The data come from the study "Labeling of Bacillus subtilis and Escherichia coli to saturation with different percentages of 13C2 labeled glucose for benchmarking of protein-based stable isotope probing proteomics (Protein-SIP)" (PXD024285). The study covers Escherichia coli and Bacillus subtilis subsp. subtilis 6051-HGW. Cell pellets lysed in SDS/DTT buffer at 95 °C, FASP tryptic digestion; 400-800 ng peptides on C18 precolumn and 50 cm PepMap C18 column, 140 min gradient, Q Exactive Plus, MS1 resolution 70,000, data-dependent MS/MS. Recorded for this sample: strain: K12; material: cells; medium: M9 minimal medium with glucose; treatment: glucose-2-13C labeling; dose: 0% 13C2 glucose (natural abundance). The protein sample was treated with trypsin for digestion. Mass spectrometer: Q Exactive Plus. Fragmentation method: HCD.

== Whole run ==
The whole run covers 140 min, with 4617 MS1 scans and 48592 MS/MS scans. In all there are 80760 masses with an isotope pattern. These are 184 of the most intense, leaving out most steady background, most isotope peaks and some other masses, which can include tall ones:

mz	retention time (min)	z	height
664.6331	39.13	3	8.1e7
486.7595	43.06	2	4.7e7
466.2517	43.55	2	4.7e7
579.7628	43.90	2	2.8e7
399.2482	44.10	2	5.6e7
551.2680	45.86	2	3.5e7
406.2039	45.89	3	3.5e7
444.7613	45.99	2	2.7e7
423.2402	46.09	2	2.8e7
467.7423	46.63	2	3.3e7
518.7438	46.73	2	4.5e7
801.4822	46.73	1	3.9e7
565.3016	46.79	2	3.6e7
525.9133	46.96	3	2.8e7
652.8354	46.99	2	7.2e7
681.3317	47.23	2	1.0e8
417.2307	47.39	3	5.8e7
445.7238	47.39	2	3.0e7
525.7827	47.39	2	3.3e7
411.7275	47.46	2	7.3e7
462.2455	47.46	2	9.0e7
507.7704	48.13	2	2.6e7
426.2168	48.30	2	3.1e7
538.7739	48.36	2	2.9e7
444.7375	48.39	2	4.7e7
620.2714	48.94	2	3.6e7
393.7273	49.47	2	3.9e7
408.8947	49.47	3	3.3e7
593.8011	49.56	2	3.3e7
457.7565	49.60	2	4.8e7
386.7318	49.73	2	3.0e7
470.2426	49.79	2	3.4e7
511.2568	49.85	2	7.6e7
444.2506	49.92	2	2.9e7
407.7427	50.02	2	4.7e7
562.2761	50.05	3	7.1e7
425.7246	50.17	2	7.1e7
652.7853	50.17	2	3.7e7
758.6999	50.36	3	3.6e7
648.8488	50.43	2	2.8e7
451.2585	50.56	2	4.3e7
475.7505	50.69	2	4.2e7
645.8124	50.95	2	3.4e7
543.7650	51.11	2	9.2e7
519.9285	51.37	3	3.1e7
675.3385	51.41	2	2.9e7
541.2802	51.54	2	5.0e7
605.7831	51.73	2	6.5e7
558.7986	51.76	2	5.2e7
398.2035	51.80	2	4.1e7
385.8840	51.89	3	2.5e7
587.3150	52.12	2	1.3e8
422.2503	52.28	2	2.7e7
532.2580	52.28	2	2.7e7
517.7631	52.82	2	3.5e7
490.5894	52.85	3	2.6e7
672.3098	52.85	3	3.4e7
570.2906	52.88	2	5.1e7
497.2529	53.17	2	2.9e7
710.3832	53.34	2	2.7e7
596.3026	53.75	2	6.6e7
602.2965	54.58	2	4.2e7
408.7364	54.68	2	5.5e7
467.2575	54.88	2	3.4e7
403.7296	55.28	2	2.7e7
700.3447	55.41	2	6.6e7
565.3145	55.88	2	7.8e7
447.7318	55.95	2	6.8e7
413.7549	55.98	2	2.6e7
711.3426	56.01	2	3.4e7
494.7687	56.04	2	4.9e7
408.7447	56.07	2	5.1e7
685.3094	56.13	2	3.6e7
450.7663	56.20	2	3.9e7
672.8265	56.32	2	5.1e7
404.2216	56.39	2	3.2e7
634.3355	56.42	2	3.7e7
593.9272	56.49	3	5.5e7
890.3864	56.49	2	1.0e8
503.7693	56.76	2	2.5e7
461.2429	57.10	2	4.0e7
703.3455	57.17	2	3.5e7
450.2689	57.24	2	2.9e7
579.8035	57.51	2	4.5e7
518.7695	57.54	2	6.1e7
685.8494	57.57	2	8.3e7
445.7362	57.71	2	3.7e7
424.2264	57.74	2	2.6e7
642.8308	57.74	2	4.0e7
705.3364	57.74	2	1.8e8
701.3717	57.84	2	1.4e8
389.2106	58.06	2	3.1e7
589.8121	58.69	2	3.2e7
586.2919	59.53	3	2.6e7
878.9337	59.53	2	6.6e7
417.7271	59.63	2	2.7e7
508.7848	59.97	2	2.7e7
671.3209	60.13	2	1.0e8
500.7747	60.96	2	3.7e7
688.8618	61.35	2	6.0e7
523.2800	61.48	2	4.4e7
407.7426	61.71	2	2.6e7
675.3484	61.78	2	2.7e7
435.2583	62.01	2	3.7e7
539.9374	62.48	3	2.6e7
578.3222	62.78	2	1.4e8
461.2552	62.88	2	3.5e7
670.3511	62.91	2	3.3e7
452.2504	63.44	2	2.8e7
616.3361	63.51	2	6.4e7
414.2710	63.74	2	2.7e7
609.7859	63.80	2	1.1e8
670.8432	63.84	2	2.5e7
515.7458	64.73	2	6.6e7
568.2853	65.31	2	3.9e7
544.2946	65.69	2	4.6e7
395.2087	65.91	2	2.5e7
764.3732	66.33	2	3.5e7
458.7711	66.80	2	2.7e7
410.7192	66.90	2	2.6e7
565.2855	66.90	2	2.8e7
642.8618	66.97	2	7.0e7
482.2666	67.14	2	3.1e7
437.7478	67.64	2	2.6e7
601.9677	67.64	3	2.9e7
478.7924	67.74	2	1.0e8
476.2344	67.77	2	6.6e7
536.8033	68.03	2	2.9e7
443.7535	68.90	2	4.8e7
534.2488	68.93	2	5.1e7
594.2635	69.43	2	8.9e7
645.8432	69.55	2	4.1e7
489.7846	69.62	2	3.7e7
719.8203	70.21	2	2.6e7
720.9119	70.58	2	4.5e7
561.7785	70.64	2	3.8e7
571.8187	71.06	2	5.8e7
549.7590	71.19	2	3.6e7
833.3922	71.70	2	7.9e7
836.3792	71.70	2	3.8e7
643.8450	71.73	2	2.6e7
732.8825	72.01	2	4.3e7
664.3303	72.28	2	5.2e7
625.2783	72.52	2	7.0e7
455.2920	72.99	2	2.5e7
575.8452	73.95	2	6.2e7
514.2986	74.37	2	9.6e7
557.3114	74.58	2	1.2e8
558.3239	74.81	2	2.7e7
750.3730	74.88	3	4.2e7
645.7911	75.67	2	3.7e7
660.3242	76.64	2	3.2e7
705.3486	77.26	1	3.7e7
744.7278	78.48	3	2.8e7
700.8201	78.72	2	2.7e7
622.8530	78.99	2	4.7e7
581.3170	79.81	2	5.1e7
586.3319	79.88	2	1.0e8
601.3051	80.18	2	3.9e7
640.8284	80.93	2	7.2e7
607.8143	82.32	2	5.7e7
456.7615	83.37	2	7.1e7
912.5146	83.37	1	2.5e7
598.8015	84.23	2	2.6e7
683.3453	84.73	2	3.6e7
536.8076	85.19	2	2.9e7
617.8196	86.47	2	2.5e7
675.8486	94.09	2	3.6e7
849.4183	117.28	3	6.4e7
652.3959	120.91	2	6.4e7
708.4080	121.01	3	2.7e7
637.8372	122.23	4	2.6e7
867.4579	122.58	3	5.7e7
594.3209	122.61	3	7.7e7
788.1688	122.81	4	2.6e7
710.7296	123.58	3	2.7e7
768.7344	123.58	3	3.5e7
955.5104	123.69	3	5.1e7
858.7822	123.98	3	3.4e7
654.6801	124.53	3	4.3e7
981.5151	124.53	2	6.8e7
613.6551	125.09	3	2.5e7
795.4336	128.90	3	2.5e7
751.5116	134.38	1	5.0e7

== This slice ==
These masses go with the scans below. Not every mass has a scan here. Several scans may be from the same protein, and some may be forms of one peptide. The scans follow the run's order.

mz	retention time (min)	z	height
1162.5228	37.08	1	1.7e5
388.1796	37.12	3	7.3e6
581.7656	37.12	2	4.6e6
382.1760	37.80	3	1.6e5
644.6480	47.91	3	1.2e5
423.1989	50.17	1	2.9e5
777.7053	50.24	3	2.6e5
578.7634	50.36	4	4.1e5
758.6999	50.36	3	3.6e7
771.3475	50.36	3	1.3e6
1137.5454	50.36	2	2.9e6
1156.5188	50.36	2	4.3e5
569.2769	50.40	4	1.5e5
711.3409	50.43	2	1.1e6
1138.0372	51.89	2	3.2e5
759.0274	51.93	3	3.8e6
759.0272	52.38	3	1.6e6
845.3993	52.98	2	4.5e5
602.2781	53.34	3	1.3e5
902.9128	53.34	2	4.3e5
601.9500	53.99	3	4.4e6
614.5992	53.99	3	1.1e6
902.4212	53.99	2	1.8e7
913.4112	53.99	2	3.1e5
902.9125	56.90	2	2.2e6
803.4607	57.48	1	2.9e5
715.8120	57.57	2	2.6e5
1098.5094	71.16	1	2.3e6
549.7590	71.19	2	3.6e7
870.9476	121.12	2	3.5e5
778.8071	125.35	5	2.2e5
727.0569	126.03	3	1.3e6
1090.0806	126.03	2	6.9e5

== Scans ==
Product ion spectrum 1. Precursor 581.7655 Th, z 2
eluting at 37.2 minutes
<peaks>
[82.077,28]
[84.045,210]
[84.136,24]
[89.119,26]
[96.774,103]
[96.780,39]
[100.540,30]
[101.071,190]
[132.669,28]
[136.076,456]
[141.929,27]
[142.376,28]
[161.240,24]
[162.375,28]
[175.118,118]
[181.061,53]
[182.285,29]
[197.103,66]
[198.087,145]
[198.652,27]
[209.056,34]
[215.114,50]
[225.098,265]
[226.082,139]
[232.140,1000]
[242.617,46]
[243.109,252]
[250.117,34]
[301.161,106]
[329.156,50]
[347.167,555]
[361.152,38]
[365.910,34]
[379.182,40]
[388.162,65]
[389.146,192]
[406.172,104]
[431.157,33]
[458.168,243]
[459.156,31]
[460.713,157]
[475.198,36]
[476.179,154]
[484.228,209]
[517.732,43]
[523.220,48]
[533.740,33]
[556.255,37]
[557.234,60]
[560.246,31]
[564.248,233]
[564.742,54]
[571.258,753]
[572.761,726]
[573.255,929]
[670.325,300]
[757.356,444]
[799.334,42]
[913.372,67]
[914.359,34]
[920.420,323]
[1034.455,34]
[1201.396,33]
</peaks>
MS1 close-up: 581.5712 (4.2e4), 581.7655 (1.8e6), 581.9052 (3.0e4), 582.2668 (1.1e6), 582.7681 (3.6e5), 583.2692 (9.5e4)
Suggested sequence: QNYSVSHN(deam)GR (prob. 0.99)
Ions assigned: 84.045: Q-NH3 immonium; 101.071: a1; 136.076: Y immonium; 175.118: y1; 215.114: a2; 225.098: b2-H2O; 226.082: b2-NH3; 232.140: y2; 243.109: b2; 329.156: y3-H2O; 347.167: y3; 379.182: y7^2; 388.162: b3-H2O; 389.146: b3-NH3; 406.172: b3; 460.713: y8^2; 475.198: b4-H2O; 476.179: b4-NH3; 484.228: y4; 517.732: y9^2; 571.258: y5; 572.761: p-H2O^2; 573.255: p-NH3^2; 670.325: y6; 757.356: y7; 799.334: b7-NH3; 913.372: b8-H2O; 914.359: b8-NH3; 920.420: y8; 1034.455: y9

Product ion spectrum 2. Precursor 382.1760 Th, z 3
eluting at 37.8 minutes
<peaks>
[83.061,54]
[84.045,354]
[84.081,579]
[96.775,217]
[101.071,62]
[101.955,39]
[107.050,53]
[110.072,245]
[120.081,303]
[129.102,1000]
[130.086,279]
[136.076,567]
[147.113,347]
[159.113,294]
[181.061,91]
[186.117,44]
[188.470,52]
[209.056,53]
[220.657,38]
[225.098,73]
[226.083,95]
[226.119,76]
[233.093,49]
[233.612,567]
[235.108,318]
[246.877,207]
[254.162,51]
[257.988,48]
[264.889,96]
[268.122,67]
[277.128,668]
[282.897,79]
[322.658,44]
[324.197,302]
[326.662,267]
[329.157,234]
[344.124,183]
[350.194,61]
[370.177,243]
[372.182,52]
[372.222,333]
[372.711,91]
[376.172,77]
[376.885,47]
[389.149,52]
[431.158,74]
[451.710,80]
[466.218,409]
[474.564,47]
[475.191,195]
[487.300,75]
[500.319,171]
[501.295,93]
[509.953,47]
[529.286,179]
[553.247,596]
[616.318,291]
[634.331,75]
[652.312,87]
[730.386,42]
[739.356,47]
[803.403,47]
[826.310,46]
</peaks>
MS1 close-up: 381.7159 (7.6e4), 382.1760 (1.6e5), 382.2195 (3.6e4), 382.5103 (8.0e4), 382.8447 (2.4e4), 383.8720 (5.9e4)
Against scan 1, this peptide measures about 18.01 Da lighter. Shifted by that mass: scan 1's y3 to 329.157, y4 to 466.218, y5 to 553.247, y6 to 652.312, y7 to 739.356.
Suggested sequence: QNYSVSHN(-nh3)GR (prob. 0.70)
Ions assigned: 84.045: Q-NH3 immonium; 101.071: a1; 110.072: H immonium; 136.076: Y immonium; 225.098: b2-H2O; 226.083: b2-NH3; 233.612: y4^2; 268.122: y5-H2O^2; 277.128: y5^2; 326.662: y6^2; 329.157: y3; 370.177: y7^2; 376.172: p-H2O^3; 389.149: b3-NH3; 451.710: y8^2; 466.218: y4; 475.191: b4-H2O; 553.247: y5; 652.312: y6; 739.356: y7

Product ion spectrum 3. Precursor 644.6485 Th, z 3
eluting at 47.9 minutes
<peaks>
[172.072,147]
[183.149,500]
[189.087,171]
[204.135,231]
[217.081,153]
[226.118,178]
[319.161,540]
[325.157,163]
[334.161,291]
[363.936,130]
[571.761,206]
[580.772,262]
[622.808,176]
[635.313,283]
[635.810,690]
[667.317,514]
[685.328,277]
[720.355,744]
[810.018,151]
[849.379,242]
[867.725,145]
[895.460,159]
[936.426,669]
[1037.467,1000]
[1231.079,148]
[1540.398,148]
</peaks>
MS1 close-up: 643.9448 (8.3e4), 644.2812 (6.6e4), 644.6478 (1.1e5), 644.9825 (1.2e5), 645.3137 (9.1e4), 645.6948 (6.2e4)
Suggested sequence: KNPGNSSPITSESNTVDGK (prob. 0.90)
Ions assigned: 172.072: int. GN; 189.087: int. TS; 204.135: y2; 217.081: int. SE; 226.118: b2-NH3; 319.161: y3; 334.161: b7-H2O^2; 667.317: b7-H2O; 685.328: b7; 720.355: y7; 849.379: y8; 895.460: b9; 936.426: y9; 1037.467: y10

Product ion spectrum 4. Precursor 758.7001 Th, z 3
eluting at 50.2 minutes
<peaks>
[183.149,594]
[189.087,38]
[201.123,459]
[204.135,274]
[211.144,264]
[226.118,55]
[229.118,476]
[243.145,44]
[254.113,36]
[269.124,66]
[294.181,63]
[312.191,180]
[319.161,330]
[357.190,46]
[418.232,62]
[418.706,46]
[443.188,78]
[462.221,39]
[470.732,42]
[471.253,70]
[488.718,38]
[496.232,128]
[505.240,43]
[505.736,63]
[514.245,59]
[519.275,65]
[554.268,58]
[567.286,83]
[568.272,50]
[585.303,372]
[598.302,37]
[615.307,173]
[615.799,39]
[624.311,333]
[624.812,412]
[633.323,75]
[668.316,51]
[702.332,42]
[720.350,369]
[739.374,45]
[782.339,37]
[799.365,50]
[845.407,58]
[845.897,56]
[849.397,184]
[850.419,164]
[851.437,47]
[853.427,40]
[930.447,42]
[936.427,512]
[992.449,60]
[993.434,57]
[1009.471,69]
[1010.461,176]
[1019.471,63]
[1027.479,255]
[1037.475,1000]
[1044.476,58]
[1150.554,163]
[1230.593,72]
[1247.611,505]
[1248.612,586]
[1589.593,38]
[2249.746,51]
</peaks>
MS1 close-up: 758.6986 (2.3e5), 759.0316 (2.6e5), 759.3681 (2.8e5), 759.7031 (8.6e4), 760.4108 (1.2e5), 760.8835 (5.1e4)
Against scan 3, the neutral mass is about 342.15 Da heavier. Recurring here: scan 3's y2, y3, y7, y8, y9 and y10. Shifted by that mass: scan 3's b7 to 1027.479 (b10 here).
Suggested sequence: VENKNPGNSSPITSESNTVDGK (prob. 0.99)
Ions assigned: 183.149: int. PI-CO; 189.087: int. TS; 201.123: a2; 204.135: y2; 211.144: int. PI; 229.118: b2; 243.145: int. NK; 269.124: int. NPG; 294.181: int. PIT-H2O; 312.191: int. PIT; 319.161: y3; 357.190: int. NKN; 418.232: y4; 418.706: b8-NH3^2; 443.188: int. PGNSS; 462.221: b9-NH3^2; 470.732: b9^2; 471.253: b4; 505.240: b10-H2O^2; 505.736: b10-NH3^2; 514.245: b10^2; 519.275: y5; 567.286: b5-H2O; 568.272: b5-NH3; 585.303: b5; 615.307: y6-H2O; 615.799: y12-NH3^2; 624.311: y12^2; 624.812: y12^2+i; 633.323: y6; 702.332: y7-H2O; 720.350: y7; 739.374: b7; 845.407: y17^2; 849.397: y8; 853.427: b8; 936.427: y9; 1009.471: b10-H2O; 1010.461: b10-NH3; 1019.471: y10-H2O; 1027.479: b10; 1037.475: y10; 1150.554: y11; 1230.593: y12-NH3; 1247.611: y12; 1248.612: y12+i

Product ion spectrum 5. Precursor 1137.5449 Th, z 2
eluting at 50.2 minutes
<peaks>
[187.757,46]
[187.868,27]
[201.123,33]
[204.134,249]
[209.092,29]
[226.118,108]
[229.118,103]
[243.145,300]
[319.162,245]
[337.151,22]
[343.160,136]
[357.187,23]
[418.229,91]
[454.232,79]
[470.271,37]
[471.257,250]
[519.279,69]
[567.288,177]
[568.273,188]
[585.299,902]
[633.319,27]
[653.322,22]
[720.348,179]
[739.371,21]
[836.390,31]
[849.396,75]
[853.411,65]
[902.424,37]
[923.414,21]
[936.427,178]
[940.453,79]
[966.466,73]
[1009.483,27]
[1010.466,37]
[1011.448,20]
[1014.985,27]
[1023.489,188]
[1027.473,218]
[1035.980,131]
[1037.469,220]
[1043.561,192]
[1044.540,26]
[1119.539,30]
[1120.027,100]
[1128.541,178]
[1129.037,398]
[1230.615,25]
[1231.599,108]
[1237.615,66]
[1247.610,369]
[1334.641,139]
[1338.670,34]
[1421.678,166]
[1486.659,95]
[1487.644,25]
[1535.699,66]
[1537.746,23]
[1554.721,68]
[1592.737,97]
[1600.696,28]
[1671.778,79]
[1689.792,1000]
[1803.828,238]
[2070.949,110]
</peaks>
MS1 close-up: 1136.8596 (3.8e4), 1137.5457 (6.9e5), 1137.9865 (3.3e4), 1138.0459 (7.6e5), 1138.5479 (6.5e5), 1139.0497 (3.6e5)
The same neutral mass as scan 4, at another charge and at about the same time. Recurring here: that scan's y4, y5, y6, y7, y8, y9, y10 and y12.
Suggested sequence: VENKNPGNSSPITSESNTVDGK (prob. 0.99)
Ions assigned: 201.123: a2; 204.134: y2; 229.118: b2; 243.145: int. NK; 319.162: y3; 343.160: b3; 357.187: int. NKN; 418.229: y4; 454.232: b4-NH3; 471.257: b4; 519.279: y5; 567.288: b5-H2O; 568.273: b5-NH3; 585.299: b5; 633.319: y6; 720.348: y7; 739.371: b7; 836.390: b8-NH3; 849.396: y8; 853.411: b8; 902.424: y18^2; 923.414: b9-NH3; 936.427: y9; 940.453: b9; 966.466: y19^2; 1009.483: b10-H2O; 1010.466: b10-NH3; 1014.985: y20-NH3^2; 1023.489: y20^2; 1027.473: b10; 1035.980: b20^2; 1037.469: y10; 1128.541: p-H2O^2; 1129.037: p-NH3^2; 1237.615: b12; 1247.610: y12; 1334.641: y13; 1338.670: b13; 1421.678: y14; 1535.699: y15; 1554.721: b15; 1592.737: y16; 1671.778: y17-H2O; 1689.792: y17; 1803.828: y18; 2070.949: b20

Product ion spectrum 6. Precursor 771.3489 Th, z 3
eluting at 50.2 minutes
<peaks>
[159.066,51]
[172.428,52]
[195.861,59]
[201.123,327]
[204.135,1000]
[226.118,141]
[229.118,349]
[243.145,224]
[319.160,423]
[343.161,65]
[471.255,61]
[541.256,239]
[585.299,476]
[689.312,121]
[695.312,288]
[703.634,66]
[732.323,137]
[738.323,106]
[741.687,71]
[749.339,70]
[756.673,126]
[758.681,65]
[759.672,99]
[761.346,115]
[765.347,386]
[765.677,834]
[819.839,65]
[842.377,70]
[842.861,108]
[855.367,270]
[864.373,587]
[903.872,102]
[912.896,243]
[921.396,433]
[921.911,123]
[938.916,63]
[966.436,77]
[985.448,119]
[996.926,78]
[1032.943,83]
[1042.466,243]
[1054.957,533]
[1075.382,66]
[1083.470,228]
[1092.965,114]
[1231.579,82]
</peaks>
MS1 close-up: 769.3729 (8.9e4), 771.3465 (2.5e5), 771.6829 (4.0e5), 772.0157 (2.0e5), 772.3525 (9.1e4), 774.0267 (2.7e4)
Suggested sequence: VENKNPGNSSPITSESNTVDGK with a calcium ion in place of two protons (+37.947 Da) (unlocalised) (prob. 0.40)
Ions assigned: 201.123: a2; 204.135: y2; 229.118: b2; 243.145: int. NK; 319.160: y3; 343.161: b3; 471.255: b4; 585.299: b5; 695.312: y20^3; 738.323: y21^3; 765.347: p-H2O^3; 765.677: p-NH3^3; 855.367: y17-H2O^2; 864.373: y17^2; 921.396: y18^2; 985.448: y19^2; 1042.466: y20^2; 1054.957: b20^2; 1083.470: b21^2

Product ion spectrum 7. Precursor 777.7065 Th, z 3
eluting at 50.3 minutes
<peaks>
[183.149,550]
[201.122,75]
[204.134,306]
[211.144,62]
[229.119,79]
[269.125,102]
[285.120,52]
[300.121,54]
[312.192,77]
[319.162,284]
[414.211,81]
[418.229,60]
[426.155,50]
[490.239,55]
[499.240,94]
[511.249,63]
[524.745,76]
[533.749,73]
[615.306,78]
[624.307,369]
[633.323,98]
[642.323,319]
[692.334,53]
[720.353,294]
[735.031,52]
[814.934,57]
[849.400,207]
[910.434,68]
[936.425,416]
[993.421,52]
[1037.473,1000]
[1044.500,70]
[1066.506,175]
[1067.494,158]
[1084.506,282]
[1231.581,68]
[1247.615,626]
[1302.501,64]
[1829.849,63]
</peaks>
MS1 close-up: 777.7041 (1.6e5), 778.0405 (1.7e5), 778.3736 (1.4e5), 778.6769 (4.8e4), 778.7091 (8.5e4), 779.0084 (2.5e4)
Relative to scan 4, the neutral mass is about 57.02 Da heavier. Recurring here: scan 4's y4, y6, y7, y8, y9, y10, y12 and y12^2. Shifted by that mass, divided by the ion's charge: scan 4's b5 to 642.323, b8 to 910.434, b9^2 to 499.240, b10 to 1084.506.
Suggested sequence: VENK(cam)NPGNSSPITSESNTVDGK (prob. 0.70)
Ions assigned: 183.149: int. PI-CO; 201.122: a2; 204.134: y2; 211.144: int. PI; 229.119: b2; 269.125: int. NPG; 312.192: int. PIT; 319.162: y3; 414.211: int. NK(cam)N; 418.229: y4; 490.239: b9-H2O^2; 499.240: b9^2; 511.249: b4-NH3; 533.749: b10-H2O^2; 615.306: y6-H2O; 624.307: y12^2; 633.323: y6; 642.323: b5; 720.353: y7; 849.400: y8; 910.434: b8; 936.425: y9; 1037.473: y10; 1066.506: b10-H2O; 1067.494: b10-NH3; 1084.506: b10; 1247.615: y12

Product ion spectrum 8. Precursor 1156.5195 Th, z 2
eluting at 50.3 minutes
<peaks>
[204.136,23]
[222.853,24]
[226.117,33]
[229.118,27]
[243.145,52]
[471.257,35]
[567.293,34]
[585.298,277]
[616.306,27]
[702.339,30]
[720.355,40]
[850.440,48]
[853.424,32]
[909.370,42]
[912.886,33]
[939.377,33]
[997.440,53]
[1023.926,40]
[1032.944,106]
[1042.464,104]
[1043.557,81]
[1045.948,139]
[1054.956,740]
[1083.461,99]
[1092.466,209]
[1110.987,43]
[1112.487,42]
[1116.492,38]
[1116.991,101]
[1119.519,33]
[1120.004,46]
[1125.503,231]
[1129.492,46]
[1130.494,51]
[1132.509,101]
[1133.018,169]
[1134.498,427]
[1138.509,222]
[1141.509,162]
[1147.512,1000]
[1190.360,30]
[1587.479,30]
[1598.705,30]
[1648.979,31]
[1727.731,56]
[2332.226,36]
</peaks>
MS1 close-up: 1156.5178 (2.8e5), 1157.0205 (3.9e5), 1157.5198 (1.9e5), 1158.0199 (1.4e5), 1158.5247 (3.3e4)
Suggested sequence: VENKNPGNSSPITSESNTVDGK with a calcium ion in place of two protons (+37.947 Da) (unlocalised) (prob. 0.40)
Ions assigned: 204.136: y2; 229.118: b2; 243.145: int. NK; 471.257: b4; 567.293: b5-H2O; 585.298: b5; 702.339: y7-H2O; 720.355: y7; 853.424: b8; 912.886: y18-NH3^2; 997.440: b19^2; 1042.464: y20^2; 1045.948: b20-H2O^2; 1054.956: b20^2; 1083.461: b21^2; 1147.512: p-H2O^2; 1727.731: y17

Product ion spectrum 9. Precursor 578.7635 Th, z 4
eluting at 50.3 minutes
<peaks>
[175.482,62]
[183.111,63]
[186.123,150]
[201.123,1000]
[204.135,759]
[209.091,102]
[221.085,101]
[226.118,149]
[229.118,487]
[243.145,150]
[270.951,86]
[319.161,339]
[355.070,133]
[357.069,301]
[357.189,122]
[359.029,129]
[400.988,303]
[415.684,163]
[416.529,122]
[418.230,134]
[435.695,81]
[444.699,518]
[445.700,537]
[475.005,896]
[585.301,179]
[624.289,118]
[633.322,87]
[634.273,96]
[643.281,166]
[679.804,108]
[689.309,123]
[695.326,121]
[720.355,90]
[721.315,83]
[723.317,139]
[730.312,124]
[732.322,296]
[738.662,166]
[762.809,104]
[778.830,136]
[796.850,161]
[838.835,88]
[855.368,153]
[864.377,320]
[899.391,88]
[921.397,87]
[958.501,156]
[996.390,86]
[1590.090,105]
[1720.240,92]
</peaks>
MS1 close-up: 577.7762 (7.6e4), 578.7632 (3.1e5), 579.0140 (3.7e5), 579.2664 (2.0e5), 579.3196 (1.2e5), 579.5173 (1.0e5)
Suggested sequence: VENKNPGNSSPITSESNTVDGK with a calcium ion in place of two protons (+37.947 Da); the site is not settled (prob. 0.40)
Ions assigned: 186.123: y2-H2O; 201.123: a2; 204.135: y2; 229.118: b2; 243.145: int. NK; 319.161: y3; 357.189: int. NKN; 418.230: y4; 585.301: b5; 633.322: y6; 634.273: y12-H2O^2; 643.281: y12^2; 720.355: y7; 721.315: y14-H2O^2; 730.312: y14^2; 778.830: y15-NH3^2; 796.850: b15^2; 855.368: y17-H2O^2; 864.377: y17^2; 921.397: y18^2

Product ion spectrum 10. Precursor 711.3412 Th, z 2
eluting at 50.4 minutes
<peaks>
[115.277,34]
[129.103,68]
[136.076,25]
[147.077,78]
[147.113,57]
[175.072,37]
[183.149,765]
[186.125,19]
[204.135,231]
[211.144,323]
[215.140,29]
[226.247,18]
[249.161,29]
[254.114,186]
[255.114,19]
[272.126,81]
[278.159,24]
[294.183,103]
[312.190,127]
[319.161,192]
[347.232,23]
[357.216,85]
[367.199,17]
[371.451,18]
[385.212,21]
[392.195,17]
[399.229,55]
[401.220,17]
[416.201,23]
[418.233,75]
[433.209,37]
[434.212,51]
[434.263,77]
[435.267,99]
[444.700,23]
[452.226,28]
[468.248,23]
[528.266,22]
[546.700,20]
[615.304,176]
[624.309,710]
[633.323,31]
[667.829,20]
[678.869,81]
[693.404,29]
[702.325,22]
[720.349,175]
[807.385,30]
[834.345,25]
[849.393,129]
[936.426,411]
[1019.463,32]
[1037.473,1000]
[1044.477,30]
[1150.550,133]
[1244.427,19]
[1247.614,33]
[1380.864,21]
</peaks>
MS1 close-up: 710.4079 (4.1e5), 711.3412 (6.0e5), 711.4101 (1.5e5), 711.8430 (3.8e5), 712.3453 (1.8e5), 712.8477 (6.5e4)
Compared with scan 3, this peptide measures about 510.26 Da lighter. The peaks in common include scan 3's y2, y3, y7, y8, y9 and y10. Shifted by that mass: that scan's b7 to 175.072 (b2 here), b9 to 385.212 (b4 here).
Suggested sequence: SSPITSESNTVDGK (prob. 0.99)
Ions assigned: 129.103: y1-H2O; 147.077: a2; 147.113: y1; 175.072: b2; 183.149: int. PI-CO; 186.125: y2-H2O; 204.135: y2; 211.144: int. PI; 215.140: int. IT; 254.114: b3-H2O; 272.126: b3; 294.183: int. PIT-H2O; 312.190: int. PIT; 319.161: y3; 357.216: a4; 367.199: b4-H2O; 385.212: b4; 416.201: y8-H2O^2; 418.233: y4; 468.248: b5-H2O; 528.266: int. PITSE; 615.304: y6-H2O; 624.309: y12^2; 633.323: y6; 667.829: y13^2; 702.325: b7; 720.349: y7; 849.393: y8; 936.426: y9; 1019.463: y10-H2O; 1037.473: y10; 1150.550: y11; 1247.614: y12

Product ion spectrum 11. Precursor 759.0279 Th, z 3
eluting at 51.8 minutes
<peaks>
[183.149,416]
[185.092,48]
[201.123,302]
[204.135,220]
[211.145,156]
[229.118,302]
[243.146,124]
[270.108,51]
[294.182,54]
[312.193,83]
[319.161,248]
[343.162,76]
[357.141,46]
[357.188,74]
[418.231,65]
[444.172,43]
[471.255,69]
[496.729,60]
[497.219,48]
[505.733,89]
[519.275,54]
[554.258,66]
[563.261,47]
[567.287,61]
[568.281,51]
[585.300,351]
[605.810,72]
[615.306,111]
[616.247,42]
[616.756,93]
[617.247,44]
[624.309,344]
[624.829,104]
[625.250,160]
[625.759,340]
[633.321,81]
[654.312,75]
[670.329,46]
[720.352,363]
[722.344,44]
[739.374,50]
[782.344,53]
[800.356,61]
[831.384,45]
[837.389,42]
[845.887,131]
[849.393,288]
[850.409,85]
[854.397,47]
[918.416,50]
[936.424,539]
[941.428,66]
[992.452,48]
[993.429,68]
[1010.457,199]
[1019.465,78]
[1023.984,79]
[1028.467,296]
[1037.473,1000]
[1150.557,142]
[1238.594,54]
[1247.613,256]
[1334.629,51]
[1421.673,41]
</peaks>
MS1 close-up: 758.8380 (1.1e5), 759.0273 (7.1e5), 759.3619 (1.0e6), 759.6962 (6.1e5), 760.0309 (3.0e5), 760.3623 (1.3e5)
Relative to scan 4, the neutral mass is about 0.98 Da heavier. The peaks in common include scan 4's y6, y7, y8, y9, y10, y11, y12 and y12^2. Moved by the same mass, divided by the ion's charge: that scan's b8 to 854.397, b10 to 1028.467, y17^2 to 845.887.
Suggested sequence: VENKNPGN(deam)SSPITSESNTVDGK (prob. 0.98)
Ions assigned: 183.149: int. PI-CO; 185.092: int. SP; 201.123: a2; 204.135: y2; 211.145: int. PI; 229.118: b2; 243.146: int. NK; 270.108: int. PGN(deam); 294.182: int. PIT-H2O; 312.193: int. PIT; 319.161: y3; 343.162: b3; 357.141: int. PGN(deam)S; 357.188: int. NKN; 418.231: y4; 444.172: int. PGN(deam)SS; 471.255: b4; 505.733: b10-H2O^2; 519.275: y5; 554.258: b11-H2O^2; 563.261: b11^2; 567.287: b5-H2O; 568.281: b5-NH3; 585.300: b5; 615.306: y6-H2O; 624.309: y12^2; 633.321: y6; 670.329: b13^2; 720.352: y7; 722.344: b7-NH3; 739.374: b7; 831.384: y8-H2O; 845.887: y17^2; 849.393: y8; 854.397: b8; 918.416: y9-H2O; 936.424: y9; 941.428: b9; 1010.457: b10-H2O; 1019.465: y10-H2O; 1023.984: y20^2; 1028.467: b10; 1037.473: y10; 1150.557: y11; 1238.594: b12; 1247.613: y12; 1334.629: y13; 1421.673: y14

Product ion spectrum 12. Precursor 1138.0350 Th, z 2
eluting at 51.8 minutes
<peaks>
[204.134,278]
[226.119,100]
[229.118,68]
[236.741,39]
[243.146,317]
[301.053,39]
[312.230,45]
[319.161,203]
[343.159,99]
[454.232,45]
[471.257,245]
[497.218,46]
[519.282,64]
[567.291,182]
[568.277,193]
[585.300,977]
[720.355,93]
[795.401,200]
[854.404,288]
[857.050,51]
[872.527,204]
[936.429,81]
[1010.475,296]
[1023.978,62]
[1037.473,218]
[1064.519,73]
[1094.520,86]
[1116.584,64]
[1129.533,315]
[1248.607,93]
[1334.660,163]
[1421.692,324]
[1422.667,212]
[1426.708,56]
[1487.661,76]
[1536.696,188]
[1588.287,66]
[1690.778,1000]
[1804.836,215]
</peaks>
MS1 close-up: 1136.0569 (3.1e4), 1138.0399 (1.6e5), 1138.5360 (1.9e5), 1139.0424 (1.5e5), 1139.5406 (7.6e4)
The same neutral mass as scan 11, in a different charge state and at about the same time. Shared peaks include that scan's y2, y3, y5, y7, y9, y10, y14 and y20^2.
Suggested sequence: VENKNPGN(deam)SSPITSESNTVDGK (prob. 0.95)
Ions assigned: 204.134: y2; 229.118: b2; 243.146: int. NK; 319.161: y3; 343.159: b3; 454.232: b4-NH3; 471.257: b4; 519.282: y5; 567.291: b5-H2O; 568.277: b5-NH3; 585.300: b5; 720.355: y7; 854.404: b8; 936.429: y9; 1023.978: y20^2; 1037.473: y10; 1129.533: p-NH3^2; 1334.660: y13; 1421.692: y14; 1426.708: b14; 1536.696: y15; 1690.778: y17; 1804.836: y18

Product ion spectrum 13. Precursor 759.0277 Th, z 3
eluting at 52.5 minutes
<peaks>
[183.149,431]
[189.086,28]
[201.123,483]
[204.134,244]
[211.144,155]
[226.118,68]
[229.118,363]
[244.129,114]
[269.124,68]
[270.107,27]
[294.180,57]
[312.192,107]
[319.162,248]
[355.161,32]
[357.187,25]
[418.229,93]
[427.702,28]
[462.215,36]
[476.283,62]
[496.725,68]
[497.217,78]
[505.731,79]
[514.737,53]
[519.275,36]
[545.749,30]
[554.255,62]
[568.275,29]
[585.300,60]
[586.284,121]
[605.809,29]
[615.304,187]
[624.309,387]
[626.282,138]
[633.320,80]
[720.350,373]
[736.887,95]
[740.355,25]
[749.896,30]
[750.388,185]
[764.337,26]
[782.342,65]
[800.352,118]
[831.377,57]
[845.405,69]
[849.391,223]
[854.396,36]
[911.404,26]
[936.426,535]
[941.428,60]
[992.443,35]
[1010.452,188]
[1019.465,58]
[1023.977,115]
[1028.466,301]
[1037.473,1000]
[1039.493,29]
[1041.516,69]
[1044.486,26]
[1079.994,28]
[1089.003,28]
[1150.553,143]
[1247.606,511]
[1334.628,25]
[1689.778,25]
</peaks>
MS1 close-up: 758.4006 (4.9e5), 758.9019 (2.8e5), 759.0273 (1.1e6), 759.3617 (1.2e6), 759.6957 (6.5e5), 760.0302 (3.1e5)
Same precursor as scan 11. A modification may sit on another residue here, which would move the fragments between the two sites. The peaks in common include that scan's y8, y9, y10, y11, y12, y12^2, y13 and y20^2.
Suggested sequence: VENKN(deam)PGNSSPITSESNTVDGK (prob. 0.55); VEN(deam)KNPGNSSPITSESNTVDGK (prob. 0.45)
Positional isomers that this scan does not fully resolve.
Ions assigned, assuming the first: 183.149: int. PI-CO; 189.086: int. TS; 201.123: a2; 204.134: y2; 211.144: int. PI; 229.118: b2; 244.129: int. KN(deam); 269.124: int. PGN; 270.107: int. N(deam)PG; 294.180: int. PIT-H2O; 312.192: int. PIT; 319.162: y3; 418.229: y4; 427.702: b8^2; 462.215: b9-H2O^2; 505.731: b10-H2O^2; 514.737: b10^2; 519.275: y5; 554.255: b11-H2O^2; 568.275: b5-H2O; 586.284: b5; 615.304: y6-H2O; 624.309: y12^2; 633.320: y6; 720.350: y7; 740.355: b7; 831.377: y8-H2O; 845.405: y17^2; 849.391: y8; 854.396: b8; 936.426: y9; 941.428: b9; 1010.452: b10-H2O; 1019.465: y10-H2O; 1023.977: y20^2; 1028.466: b10; 1037.473: y10; 1079.994: y21-NH3^2; 1150.553: y11; 1247.606: y12; 1334.628: y13; 1689.778: y17

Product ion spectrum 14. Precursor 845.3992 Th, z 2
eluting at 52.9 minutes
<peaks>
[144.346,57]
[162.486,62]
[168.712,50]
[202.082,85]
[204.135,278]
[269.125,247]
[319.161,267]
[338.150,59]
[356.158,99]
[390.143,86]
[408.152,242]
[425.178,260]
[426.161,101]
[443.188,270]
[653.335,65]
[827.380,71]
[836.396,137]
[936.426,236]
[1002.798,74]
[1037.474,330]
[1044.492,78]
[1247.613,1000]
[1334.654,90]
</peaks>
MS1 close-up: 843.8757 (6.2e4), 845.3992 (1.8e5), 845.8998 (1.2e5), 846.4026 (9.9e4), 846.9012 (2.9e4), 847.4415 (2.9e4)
Compared with scan 3, the neutral mass is about 242.14 Da lighter. Recurring here: that scan's y2, y3, y9 and y10. Moved by the same mass: scan 3's b7 to 443.188 (b5 here).
Suggested sequence: PGNSSPITSESNTVDGK (prob. 0.90)
Ions assigned: 202.082: int. NS; 204.135: y2; 269.125: b3; 319.161: y3; 338.150: b4-H2O; 356.158: b4; 425.178: b5-H2O; 426.161: b5-NH3; 443.188: b5; 836.396: p-H2O^2; 936.426: y9; 1037.474: y10; 1247.613: y12; 1334.654: y13

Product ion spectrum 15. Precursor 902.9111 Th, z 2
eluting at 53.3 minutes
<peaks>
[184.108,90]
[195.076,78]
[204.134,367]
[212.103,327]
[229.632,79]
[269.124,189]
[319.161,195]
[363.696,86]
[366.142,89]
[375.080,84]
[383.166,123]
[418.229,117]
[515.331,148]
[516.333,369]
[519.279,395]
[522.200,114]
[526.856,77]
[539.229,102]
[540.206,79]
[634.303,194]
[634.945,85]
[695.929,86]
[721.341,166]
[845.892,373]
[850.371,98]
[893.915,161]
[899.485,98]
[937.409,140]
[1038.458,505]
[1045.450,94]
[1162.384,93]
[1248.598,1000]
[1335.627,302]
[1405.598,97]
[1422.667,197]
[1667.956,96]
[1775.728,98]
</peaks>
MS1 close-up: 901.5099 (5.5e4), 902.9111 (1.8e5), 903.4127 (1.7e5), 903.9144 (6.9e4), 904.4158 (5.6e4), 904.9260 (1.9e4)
Compared with scan 12, this peptide measures about 470.25 Da lighter. Shared peaks include scan 12's y2, y3 and y5.
Suggested sequence: NPGNSSPITSESN(deam)TVDGK (prob. 0.99)
Ions assigned: 184.108: a2; 195.076: b2-NH3; 204.134: y2; 212.103: b2; 269.124: b3; 319.161: y3; 366.142: b4-NH3; 383.166: b4; 418.229: y4; 519.279: y5; 540.206: b6-NH3; 634.303: y6; 721.341: y7; 845.892: y17^2; 850.371: y8; 893.915: p-H2O^2; 937.409: y9; 1038.458: y10; 1248.598: y12; 1335.627: y13; 1422.667: y14

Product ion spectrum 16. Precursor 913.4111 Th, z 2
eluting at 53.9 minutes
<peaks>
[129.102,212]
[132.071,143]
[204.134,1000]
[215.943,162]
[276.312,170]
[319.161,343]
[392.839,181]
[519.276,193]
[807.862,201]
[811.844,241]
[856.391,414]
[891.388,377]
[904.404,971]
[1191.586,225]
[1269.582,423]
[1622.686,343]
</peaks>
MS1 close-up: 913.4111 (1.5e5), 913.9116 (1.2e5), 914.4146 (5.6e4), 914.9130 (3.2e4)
Suggested sequence: NPGNSSPITSESNTVDGK plus a sodium ion in place of a proton (+21.982 Da), site not determined (prob. 0.40)
Ions assigned: 129.102: y1-H2O; 204.134: y2; 319.161: y3; 519.276: y5; 807.862: y16^2; 856.391: y17^2; 904.404: p-H2O^2; 1269.582: y12; 1622.686: b16

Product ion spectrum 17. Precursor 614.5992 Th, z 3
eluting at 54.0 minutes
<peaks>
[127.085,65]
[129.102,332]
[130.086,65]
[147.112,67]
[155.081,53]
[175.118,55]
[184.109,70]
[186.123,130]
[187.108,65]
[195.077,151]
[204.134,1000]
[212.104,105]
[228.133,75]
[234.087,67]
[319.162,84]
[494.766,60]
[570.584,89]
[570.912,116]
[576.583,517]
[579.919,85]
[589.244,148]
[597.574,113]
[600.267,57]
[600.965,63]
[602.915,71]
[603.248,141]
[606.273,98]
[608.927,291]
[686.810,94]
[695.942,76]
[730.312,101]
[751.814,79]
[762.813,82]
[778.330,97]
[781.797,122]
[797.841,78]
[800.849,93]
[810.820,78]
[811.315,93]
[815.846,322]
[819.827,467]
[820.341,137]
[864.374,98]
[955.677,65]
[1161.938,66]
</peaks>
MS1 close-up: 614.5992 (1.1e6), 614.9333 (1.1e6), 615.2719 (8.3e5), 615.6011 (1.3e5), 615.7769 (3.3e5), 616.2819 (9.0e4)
Suggested sequence: NPGNSSPITSESNTVDGK and a calcium ion in place of two protons (+37.947 Da), position not fixed by the fragments (prob. 0.40)
Ions assigned: 127.085: int. PG-CO; 129.102: y1-H2O; 130.086: y1-NH3; 147.112: y1; 155.081: int. PG; 184.109: a2; 186.123: y2-H2O; 187.108: y2-NH3; 195.077: b2-NH3; 204.134: y2; 212.104: b2; 319.162: y3; 576.583: y17^3; 608.927: p-NH3^3; 730.312: y14^2; 778.330: y15-H2O^2; 815.846: y16^2; 864.374: y17^2

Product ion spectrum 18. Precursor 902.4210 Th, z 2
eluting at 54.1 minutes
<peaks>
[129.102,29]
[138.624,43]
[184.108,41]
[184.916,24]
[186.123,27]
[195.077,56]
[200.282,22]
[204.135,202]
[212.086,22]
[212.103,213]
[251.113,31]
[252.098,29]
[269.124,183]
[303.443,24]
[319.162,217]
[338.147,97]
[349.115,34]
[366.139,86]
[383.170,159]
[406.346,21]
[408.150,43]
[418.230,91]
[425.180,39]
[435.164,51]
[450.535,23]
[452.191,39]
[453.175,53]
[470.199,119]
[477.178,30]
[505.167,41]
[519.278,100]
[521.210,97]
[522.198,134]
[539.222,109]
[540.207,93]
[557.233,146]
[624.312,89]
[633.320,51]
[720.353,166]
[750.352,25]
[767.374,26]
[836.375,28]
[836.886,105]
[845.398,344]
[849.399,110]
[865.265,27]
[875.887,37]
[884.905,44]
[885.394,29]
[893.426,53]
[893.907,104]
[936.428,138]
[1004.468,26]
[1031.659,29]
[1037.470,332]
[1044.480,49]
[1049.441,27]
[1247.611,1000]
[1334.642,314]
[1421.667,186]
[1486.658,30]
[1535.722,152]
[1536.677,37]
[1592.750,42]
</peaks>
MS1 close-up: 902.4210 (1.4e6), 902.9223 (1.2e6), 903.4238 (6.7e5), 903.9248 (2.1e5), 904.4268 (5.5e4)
Relative to scan 15, the neutral mass is about 0.98 Da lighter. Shared peaks include scan 15's b2, b3, b4, y2, y3, y4 and y5. Moved by the same mass: scan 15's y6 to 633.320, y7 to 720.353, y8 to 849.399, y9 to 936.428, y10 to 1037.470.
Suggested sequence: NPGNSSPITSESNTVDGK (prob. 0.99)
Ions assigned: 129.102: y1-H2O; 184.108: a2; 186.123: y2-H2O; 195.077: b2-NH3; 204.135: y2; 212.103: b2; 251.113: b3-H2O; 252.098: b3-NH3; 269.124: b3; 319.162: y3; 366.139: b4-NH3; 383.170: b4; 418.230: y4; 452.191: b5-H2O; 453.175: b5-NH3; 470.199: b5; 519.278: y5; 539.222: b6-H2O; 540.207: b6-NH3; 557.233: b6; 624.312: y12^2; 633.320: y6; 720.353: y7; 750.352: b8-NH3; 767.374: b8; 836.886: y17-NH3^2; 845.398: y17^2; 849.399: y8; 893.426: p-H2O^2; 893.907: p-NH3^2; 936.428: y9; 1037.470: y10; 1247.611: y12; 1334.642: y13; 1421.667: y14; 1535.722: y15; 1592.750: y16

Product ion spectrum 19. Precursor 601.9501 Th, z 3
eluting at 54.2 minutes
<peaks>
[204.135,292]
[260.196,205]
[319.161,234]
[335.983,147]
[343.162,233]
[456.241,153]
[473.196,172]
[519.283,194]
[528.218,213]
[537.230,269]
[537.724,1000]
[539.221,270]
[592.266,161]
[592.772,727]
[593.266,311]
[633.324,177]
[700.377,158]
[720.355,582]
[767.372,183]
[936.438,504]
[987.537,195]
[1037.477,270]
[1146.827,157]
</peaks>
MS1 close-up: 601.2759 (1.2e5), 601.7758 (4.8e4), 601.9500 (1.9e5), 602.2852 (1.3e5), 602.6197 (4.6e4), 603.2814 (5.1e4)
The same neutral mass as scan 18, in a different charge state and at about the same time. The peaks in common include scan 18's b8, y2, y3, y5, y6, y7, y9 and y10.
Suggested sequence: NPGNSSPITSESNTVDGK (prob. 0.90)
Ions assigned: 204.135: y2; 319.161: y3; 519.283: y5; 539.221: b6-H2O; 633.324: y6; 720.355: y7; 767.372: b8; 936.438: y9; 1037.477: y10

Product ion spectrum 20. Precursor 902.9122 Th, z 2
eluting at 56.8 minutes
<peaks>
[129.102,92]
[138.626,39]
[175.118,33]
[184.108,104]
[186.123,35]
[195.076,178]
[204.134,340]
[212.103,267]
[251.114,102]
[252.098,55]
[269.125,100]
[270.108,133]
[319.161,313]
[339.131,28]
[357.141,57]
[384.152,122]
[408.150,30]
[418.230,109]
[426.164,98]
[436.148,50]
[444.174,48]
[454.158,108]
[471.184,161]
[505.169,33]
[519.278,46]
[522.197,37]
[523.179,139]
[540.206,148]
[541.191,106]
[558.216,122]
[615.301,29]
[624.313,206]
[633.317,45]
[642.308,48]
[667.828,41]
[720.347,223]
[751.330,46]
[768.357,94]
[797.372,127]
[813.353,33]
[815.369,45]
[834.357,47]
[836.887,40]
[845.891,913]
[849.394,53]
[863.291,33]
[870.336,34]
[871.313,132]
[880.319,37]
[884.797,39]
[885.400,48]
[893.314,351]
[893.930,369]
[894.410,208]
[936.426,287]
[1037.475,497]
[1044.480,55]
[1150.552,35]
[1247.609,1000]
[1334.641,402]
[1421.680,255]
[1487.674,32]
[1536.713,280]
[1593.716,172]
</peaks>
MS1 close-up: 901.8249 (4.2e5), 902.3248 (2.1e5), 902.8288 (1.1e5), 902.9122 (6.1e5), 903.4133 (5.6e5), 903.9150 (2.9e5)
The same precursor as scan 15, but 4 min later. A modification may sit on another residue here, which would move the fragments between the two sites. Recurring here: scan 15's b2, b3, y2, y3, y4, y5 and y17^2.
Suggested sequence: NPGN(deam)SSPITSESNTVDGK (prob. 0.99)
Ions assigned: 129.102: y1-H2O; 184.108: a2; 186.123: y2-H2O; 195.076: b2-NH3; 204.134: y2; 212.103: b2; 251.114: b3-H2O; 252.098: b3-NH3; 269.125: b3; 270.108: int. PGN(deam); 319.161: y3; 357.141: int. PGN(deam)S; 384.152: b4; 418.230: y4; 444.174: int. PGN(deam)SS; 454.158: b5-NH3; 471.184: b5; 519.278: y5; 540.206: b6-H2O; 541.191: b6-NH3; 558.216: b6; 615.301: y6-H2O; 624.313: y12^2; 633.317: y6; 667.828: y13^2; 720.347: y7; 751.330: b8-NH3; 768.357: b8; 797.372: y16^2; 836.887: y17-H2O^2; 845.891: y17^2; 849.394: y8; 894.410: p-NH3^2; 936.426: y9; 1037.475: y10; 1150.552: y11; 1247.609: y12; 1334.641: y13; 1421.680: y14; 1536.713: y15; 1593.716: y16

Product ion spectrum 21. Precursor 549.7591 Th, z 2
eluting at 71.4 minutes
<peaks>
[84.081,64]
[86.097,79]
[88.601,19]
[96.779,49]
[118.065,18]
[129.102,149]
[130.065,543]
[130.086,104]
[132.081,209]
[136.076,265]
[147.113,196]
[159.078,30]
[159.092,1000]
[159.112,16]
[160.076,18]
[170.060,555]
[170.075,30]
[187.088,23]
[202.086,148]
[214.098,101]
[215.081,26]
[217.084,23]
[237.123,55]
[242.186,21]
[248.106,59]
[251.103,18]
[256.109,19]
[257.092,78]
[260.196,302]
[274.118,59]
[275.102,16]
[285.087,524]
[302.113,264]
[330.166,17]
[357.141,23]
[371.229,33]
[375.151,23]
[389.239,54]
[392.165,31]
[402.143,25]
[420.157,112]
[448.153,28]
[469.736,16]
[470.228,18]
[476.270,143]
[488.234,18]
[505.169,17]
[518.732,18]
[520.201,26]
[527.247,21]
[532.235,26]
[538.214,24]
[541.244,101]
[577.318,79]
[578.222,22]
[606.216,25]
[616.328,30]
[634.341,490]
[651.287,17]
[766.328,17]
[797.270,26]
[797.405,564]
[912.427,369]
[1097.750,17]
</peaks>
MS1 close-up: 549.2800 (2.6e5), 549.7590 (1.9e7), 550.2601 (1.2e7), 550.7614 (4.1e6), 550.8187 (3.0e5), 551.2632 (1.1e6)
Suggested sequence: WDYGTSELK (prob. 0.99)
Ions assigned: 84.081: K-NH3 immonium; 86.097: L/I immonium; 129.102: y1-H2O; 130.086: y1-NH3; 136.076: Y immonium; 147.113: y1; 159.092: W immonium; 217.084: int. SE; 242.186: y2-H2O; 260.196: y2; 274.118: a2; 302.113: b2; 330.166: int. SEL; 371.229: y3-H2O; 375.151: int. GTSE; 389.239: y3; 476.270: y4; 541.244: p-NH3^2; 577.318: y5; 616.328: y6-H2O; 634.341: y6; 797.405: y7; 912.427: y8

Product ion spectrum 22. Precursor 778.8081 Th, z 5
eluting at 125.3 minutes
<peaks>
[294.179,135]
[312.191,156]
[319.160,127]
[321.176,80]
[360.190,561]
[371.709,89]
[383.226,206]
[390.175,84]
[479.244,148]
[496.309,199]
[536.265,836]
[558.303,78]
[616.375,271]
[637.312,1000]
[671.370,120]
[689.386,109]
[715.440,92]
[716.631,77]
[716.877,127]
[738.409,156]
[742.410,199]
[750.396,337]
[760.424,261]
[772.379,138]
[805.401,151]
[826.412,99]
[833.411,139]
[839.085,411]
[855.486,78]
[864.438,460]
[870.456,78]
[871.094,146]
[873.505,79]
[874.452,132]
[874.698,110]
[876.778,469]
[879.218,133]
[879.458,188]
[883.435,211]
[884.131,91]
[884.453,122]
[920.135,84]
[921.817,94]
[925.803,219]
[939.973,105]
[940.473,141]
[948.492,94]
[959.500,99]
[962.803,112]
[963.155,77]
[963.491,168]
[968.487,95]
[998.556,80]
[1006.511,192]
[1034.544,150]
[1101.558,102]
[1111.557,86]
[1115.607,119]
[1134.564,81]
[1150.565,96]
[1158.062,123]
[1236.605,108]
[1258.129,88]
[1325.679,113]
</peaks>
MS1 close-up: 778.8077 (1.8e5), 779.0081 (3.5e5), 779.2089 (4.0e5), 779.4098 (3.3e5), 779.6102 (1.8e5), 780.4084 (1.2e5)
Suggested sequence: YTLPLTAINQFLTVGGEWRHDKLSDAVNLTGGTSSK (prob. 0.99)
Ions assigned: 294.179: int. TLP-H2O; 312.191: int. TLP; 319.160: y7^2; 321.176: y3; 360.190: b3-H2O; 383.226: int. PLTA; 390.175: int. NQF; 479.244: y5; 496.309: int. PLTAI; 536.265: y6; 637.312: y7; 671.370: b6-H2O; 689.386: b6; 742.410: b7-H2O; 750.396: y8; 760.424: b7; 772.379: y22^3; 805.401: y23^3; 839.085: y24^3; 855.486: b8-H2O; 864.438: y9; 873.505: b8; 876.778: y25^3; 925.803: y26^3; 968.487: y27^3; 1006.511: y28^3; 1034.544: y11; 1101.558: y31^3; 1115.607: b10; 1158.062: y22^2; 1236.605: y13; 1258.129: y24^2

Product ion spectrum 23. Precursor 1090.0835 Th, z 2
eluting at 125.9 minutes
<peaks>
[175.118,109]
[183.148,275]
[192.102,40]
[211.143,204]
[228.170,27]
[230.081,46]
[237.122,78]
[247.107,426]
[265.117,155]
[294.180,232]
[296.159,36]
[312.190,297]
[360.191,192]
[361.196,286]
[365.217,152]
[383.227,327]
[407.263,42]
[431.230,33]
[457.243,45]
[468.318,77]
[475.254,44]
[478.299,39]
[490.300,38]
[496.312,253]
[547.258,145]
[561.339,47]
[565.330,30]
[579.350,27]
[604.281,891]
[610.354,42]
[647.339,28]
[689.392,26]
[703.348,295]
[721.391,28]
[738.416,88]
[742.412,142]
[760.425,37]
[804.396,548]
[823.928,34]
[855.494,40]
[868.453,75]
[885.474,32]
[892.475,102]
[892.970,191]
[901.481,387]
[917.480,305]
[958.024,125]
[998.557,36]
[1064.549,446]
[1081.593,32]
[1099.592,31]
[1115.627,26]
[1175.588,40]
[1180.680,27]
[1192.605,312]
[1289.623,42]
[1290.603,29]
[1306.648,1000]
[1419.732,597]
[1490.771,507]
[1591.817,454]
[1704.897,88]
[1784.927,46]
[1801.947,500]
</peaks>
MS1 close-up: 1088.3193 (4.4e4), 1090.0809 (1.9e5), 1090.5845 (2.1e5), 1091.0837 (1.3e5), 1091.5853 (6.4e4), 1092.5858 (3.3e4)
Suggested sequence: YTLPLTAINQFLTVGGEWR (prob. 0.99)
Ions assigned: 175.118: y1; 183.148: int. LP-CO; 211.143: int. LP; 237.122: a2; 247.107: b2-H2O; 265.117: b2; 294.180: int. TLP-H2O; 312.190: int. TLP; 360.191: b3-H2O; 361.196: y2; 383.227: int. PLTA; 457.243: b4-H2O; 475.254: b4; 496.312: int. PLTAI; 547.258: y4; 604.281: y5; 610.354: int. PLTAIN; 703.348: y6; 742.412: b7-H2O; 760.425: b7; 804.396: y7; 855.494: b8-H2O; 892.475: y16-H2O^2; 892.970: y16-NH3^2; 901.481: y16^2; 917.480: y8; 958.024: y17^2; 1064.549: y9; 1175.588: y10-NH3; 1192.605: y10; 1289.623: y11-NH3; 1306.648: y11; 1419.732: y12; 1490.771: y13; 1591.817: y14; 1704.897: y15; 1784.927: y16-NH3; 1801.947: y16

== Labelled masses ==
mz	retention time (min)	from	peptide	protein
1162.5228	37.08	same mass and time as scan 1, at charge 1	QNYSVSHN(deam)GR	cirA
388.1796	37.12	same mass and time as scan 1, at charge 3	QNYSVSHN(deam)GR	cirA
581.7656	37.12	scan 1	QNYSVSHN(deam)GR	cirA
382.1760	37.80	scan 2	QNYSVSHN(-nh3)GR (uncertain)	cirA, if the peptide is right
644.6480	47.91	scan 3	KNPGNSSPITSESNTVDGK	cirA
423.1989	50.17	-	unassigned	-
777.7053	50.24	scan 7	VENK(cam)NPGNSSPITSESNTVDGK (uncertain)	cirA, if the peptide is right
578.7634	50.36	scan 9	VENKNPGNSSPITSESNTVDGK + a calcium ion in place of two protons (+37.947 Da) (site open) (only a guess)	cirA, if the peptide is right
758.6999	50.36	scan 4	VENKNPGNSSPITSESNTVDGK	cirA
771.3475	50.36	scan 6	VENKNPGNSSPITSESNTVDGK, carrying a calcium ion in place of two protons (+37.947 Da) at an undetermined site (only a guess)	cirA, if the peptide is right
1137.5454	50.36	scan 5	VENKNPGNSSPITSESNTVDGK	cirA
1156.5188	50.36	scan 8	VENKNPGNSSPITSESNTVDGK, carrying a calcium ion in place of two protons (+37.947 Da) at an undetermined site (only a guess)	cirA, if the peptide is right
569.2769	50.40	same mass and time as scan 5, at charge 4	VENKNPGNSSPITSESNTVDGK	cirA
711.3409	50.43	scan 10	SSPITSESNTVDGK	cirA
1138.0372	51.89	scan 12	VENKNPGN(deam)SSPITSESNTVDGK	cirA
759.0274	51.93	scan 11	VENKNPGN(deam)SSPITSESNTVDGK	cirA
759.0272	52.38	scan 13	VENKN(deam)PGNSSPITSESNTVDGK (site uncertain)	cirA
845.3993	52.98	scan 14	PGNSSPITSESNTVDGK	cirA
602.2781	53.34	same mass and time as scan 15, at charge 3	NPGNSSPITSESN(deam)TVDGK	cirA
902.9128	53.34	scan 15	NPGNSSPITSESN(deam)TVDGK	cirA
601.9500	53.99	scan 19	NPGNSSPITSESNTVDGK	cirA
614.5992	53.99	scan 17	NPGNSSPITSESNTVDGK with a calcium ion in place of two protons (+37.947 Da) (unlocalised) (only a guess)	cirA, if the peptide is right
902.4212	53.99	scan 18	NPGNSSPITSESNTVDGK	cirA
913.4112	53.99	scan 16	NPGNSSPITSESNTVDGK with a sodium ion in place of a proton (+21.982 Da); the site is not settled (only a guess)	cirA, if the peptide is right
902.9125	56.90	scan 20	NPGN(deam)SSPITSESNTVDGK	cirA
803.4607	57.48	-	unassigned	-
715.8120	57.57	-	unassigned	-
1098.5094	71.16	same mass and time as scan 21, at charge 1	WDYGTSELK	cirA
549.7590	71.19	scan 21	WDYGTSELK	cirA
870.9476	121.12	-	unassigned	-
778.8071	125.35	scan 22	YTLPLTAINQFLTVGGEWRHDKLSDAVNLTGGTSSK	cirA
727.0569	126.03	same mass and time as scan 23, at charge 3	YTLPLTAINQFLTVGGEWR	cirA
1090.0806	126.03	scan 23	YTLPLTAINQFLTVGGEWR	cirA

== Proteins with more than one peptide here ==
- Scans 1, 3, 4, 5, 10, 11, 12, 13, 14, 15, 18, 19, 20, 21, 22 and 23: 9 peptides of Colicin I receptor (cirA, P17315). These scans cover residues 275-293 and 299-356 of its 663 residues. Scans 2, 6, 7, 8, 9, 16 and 17 may belong here too.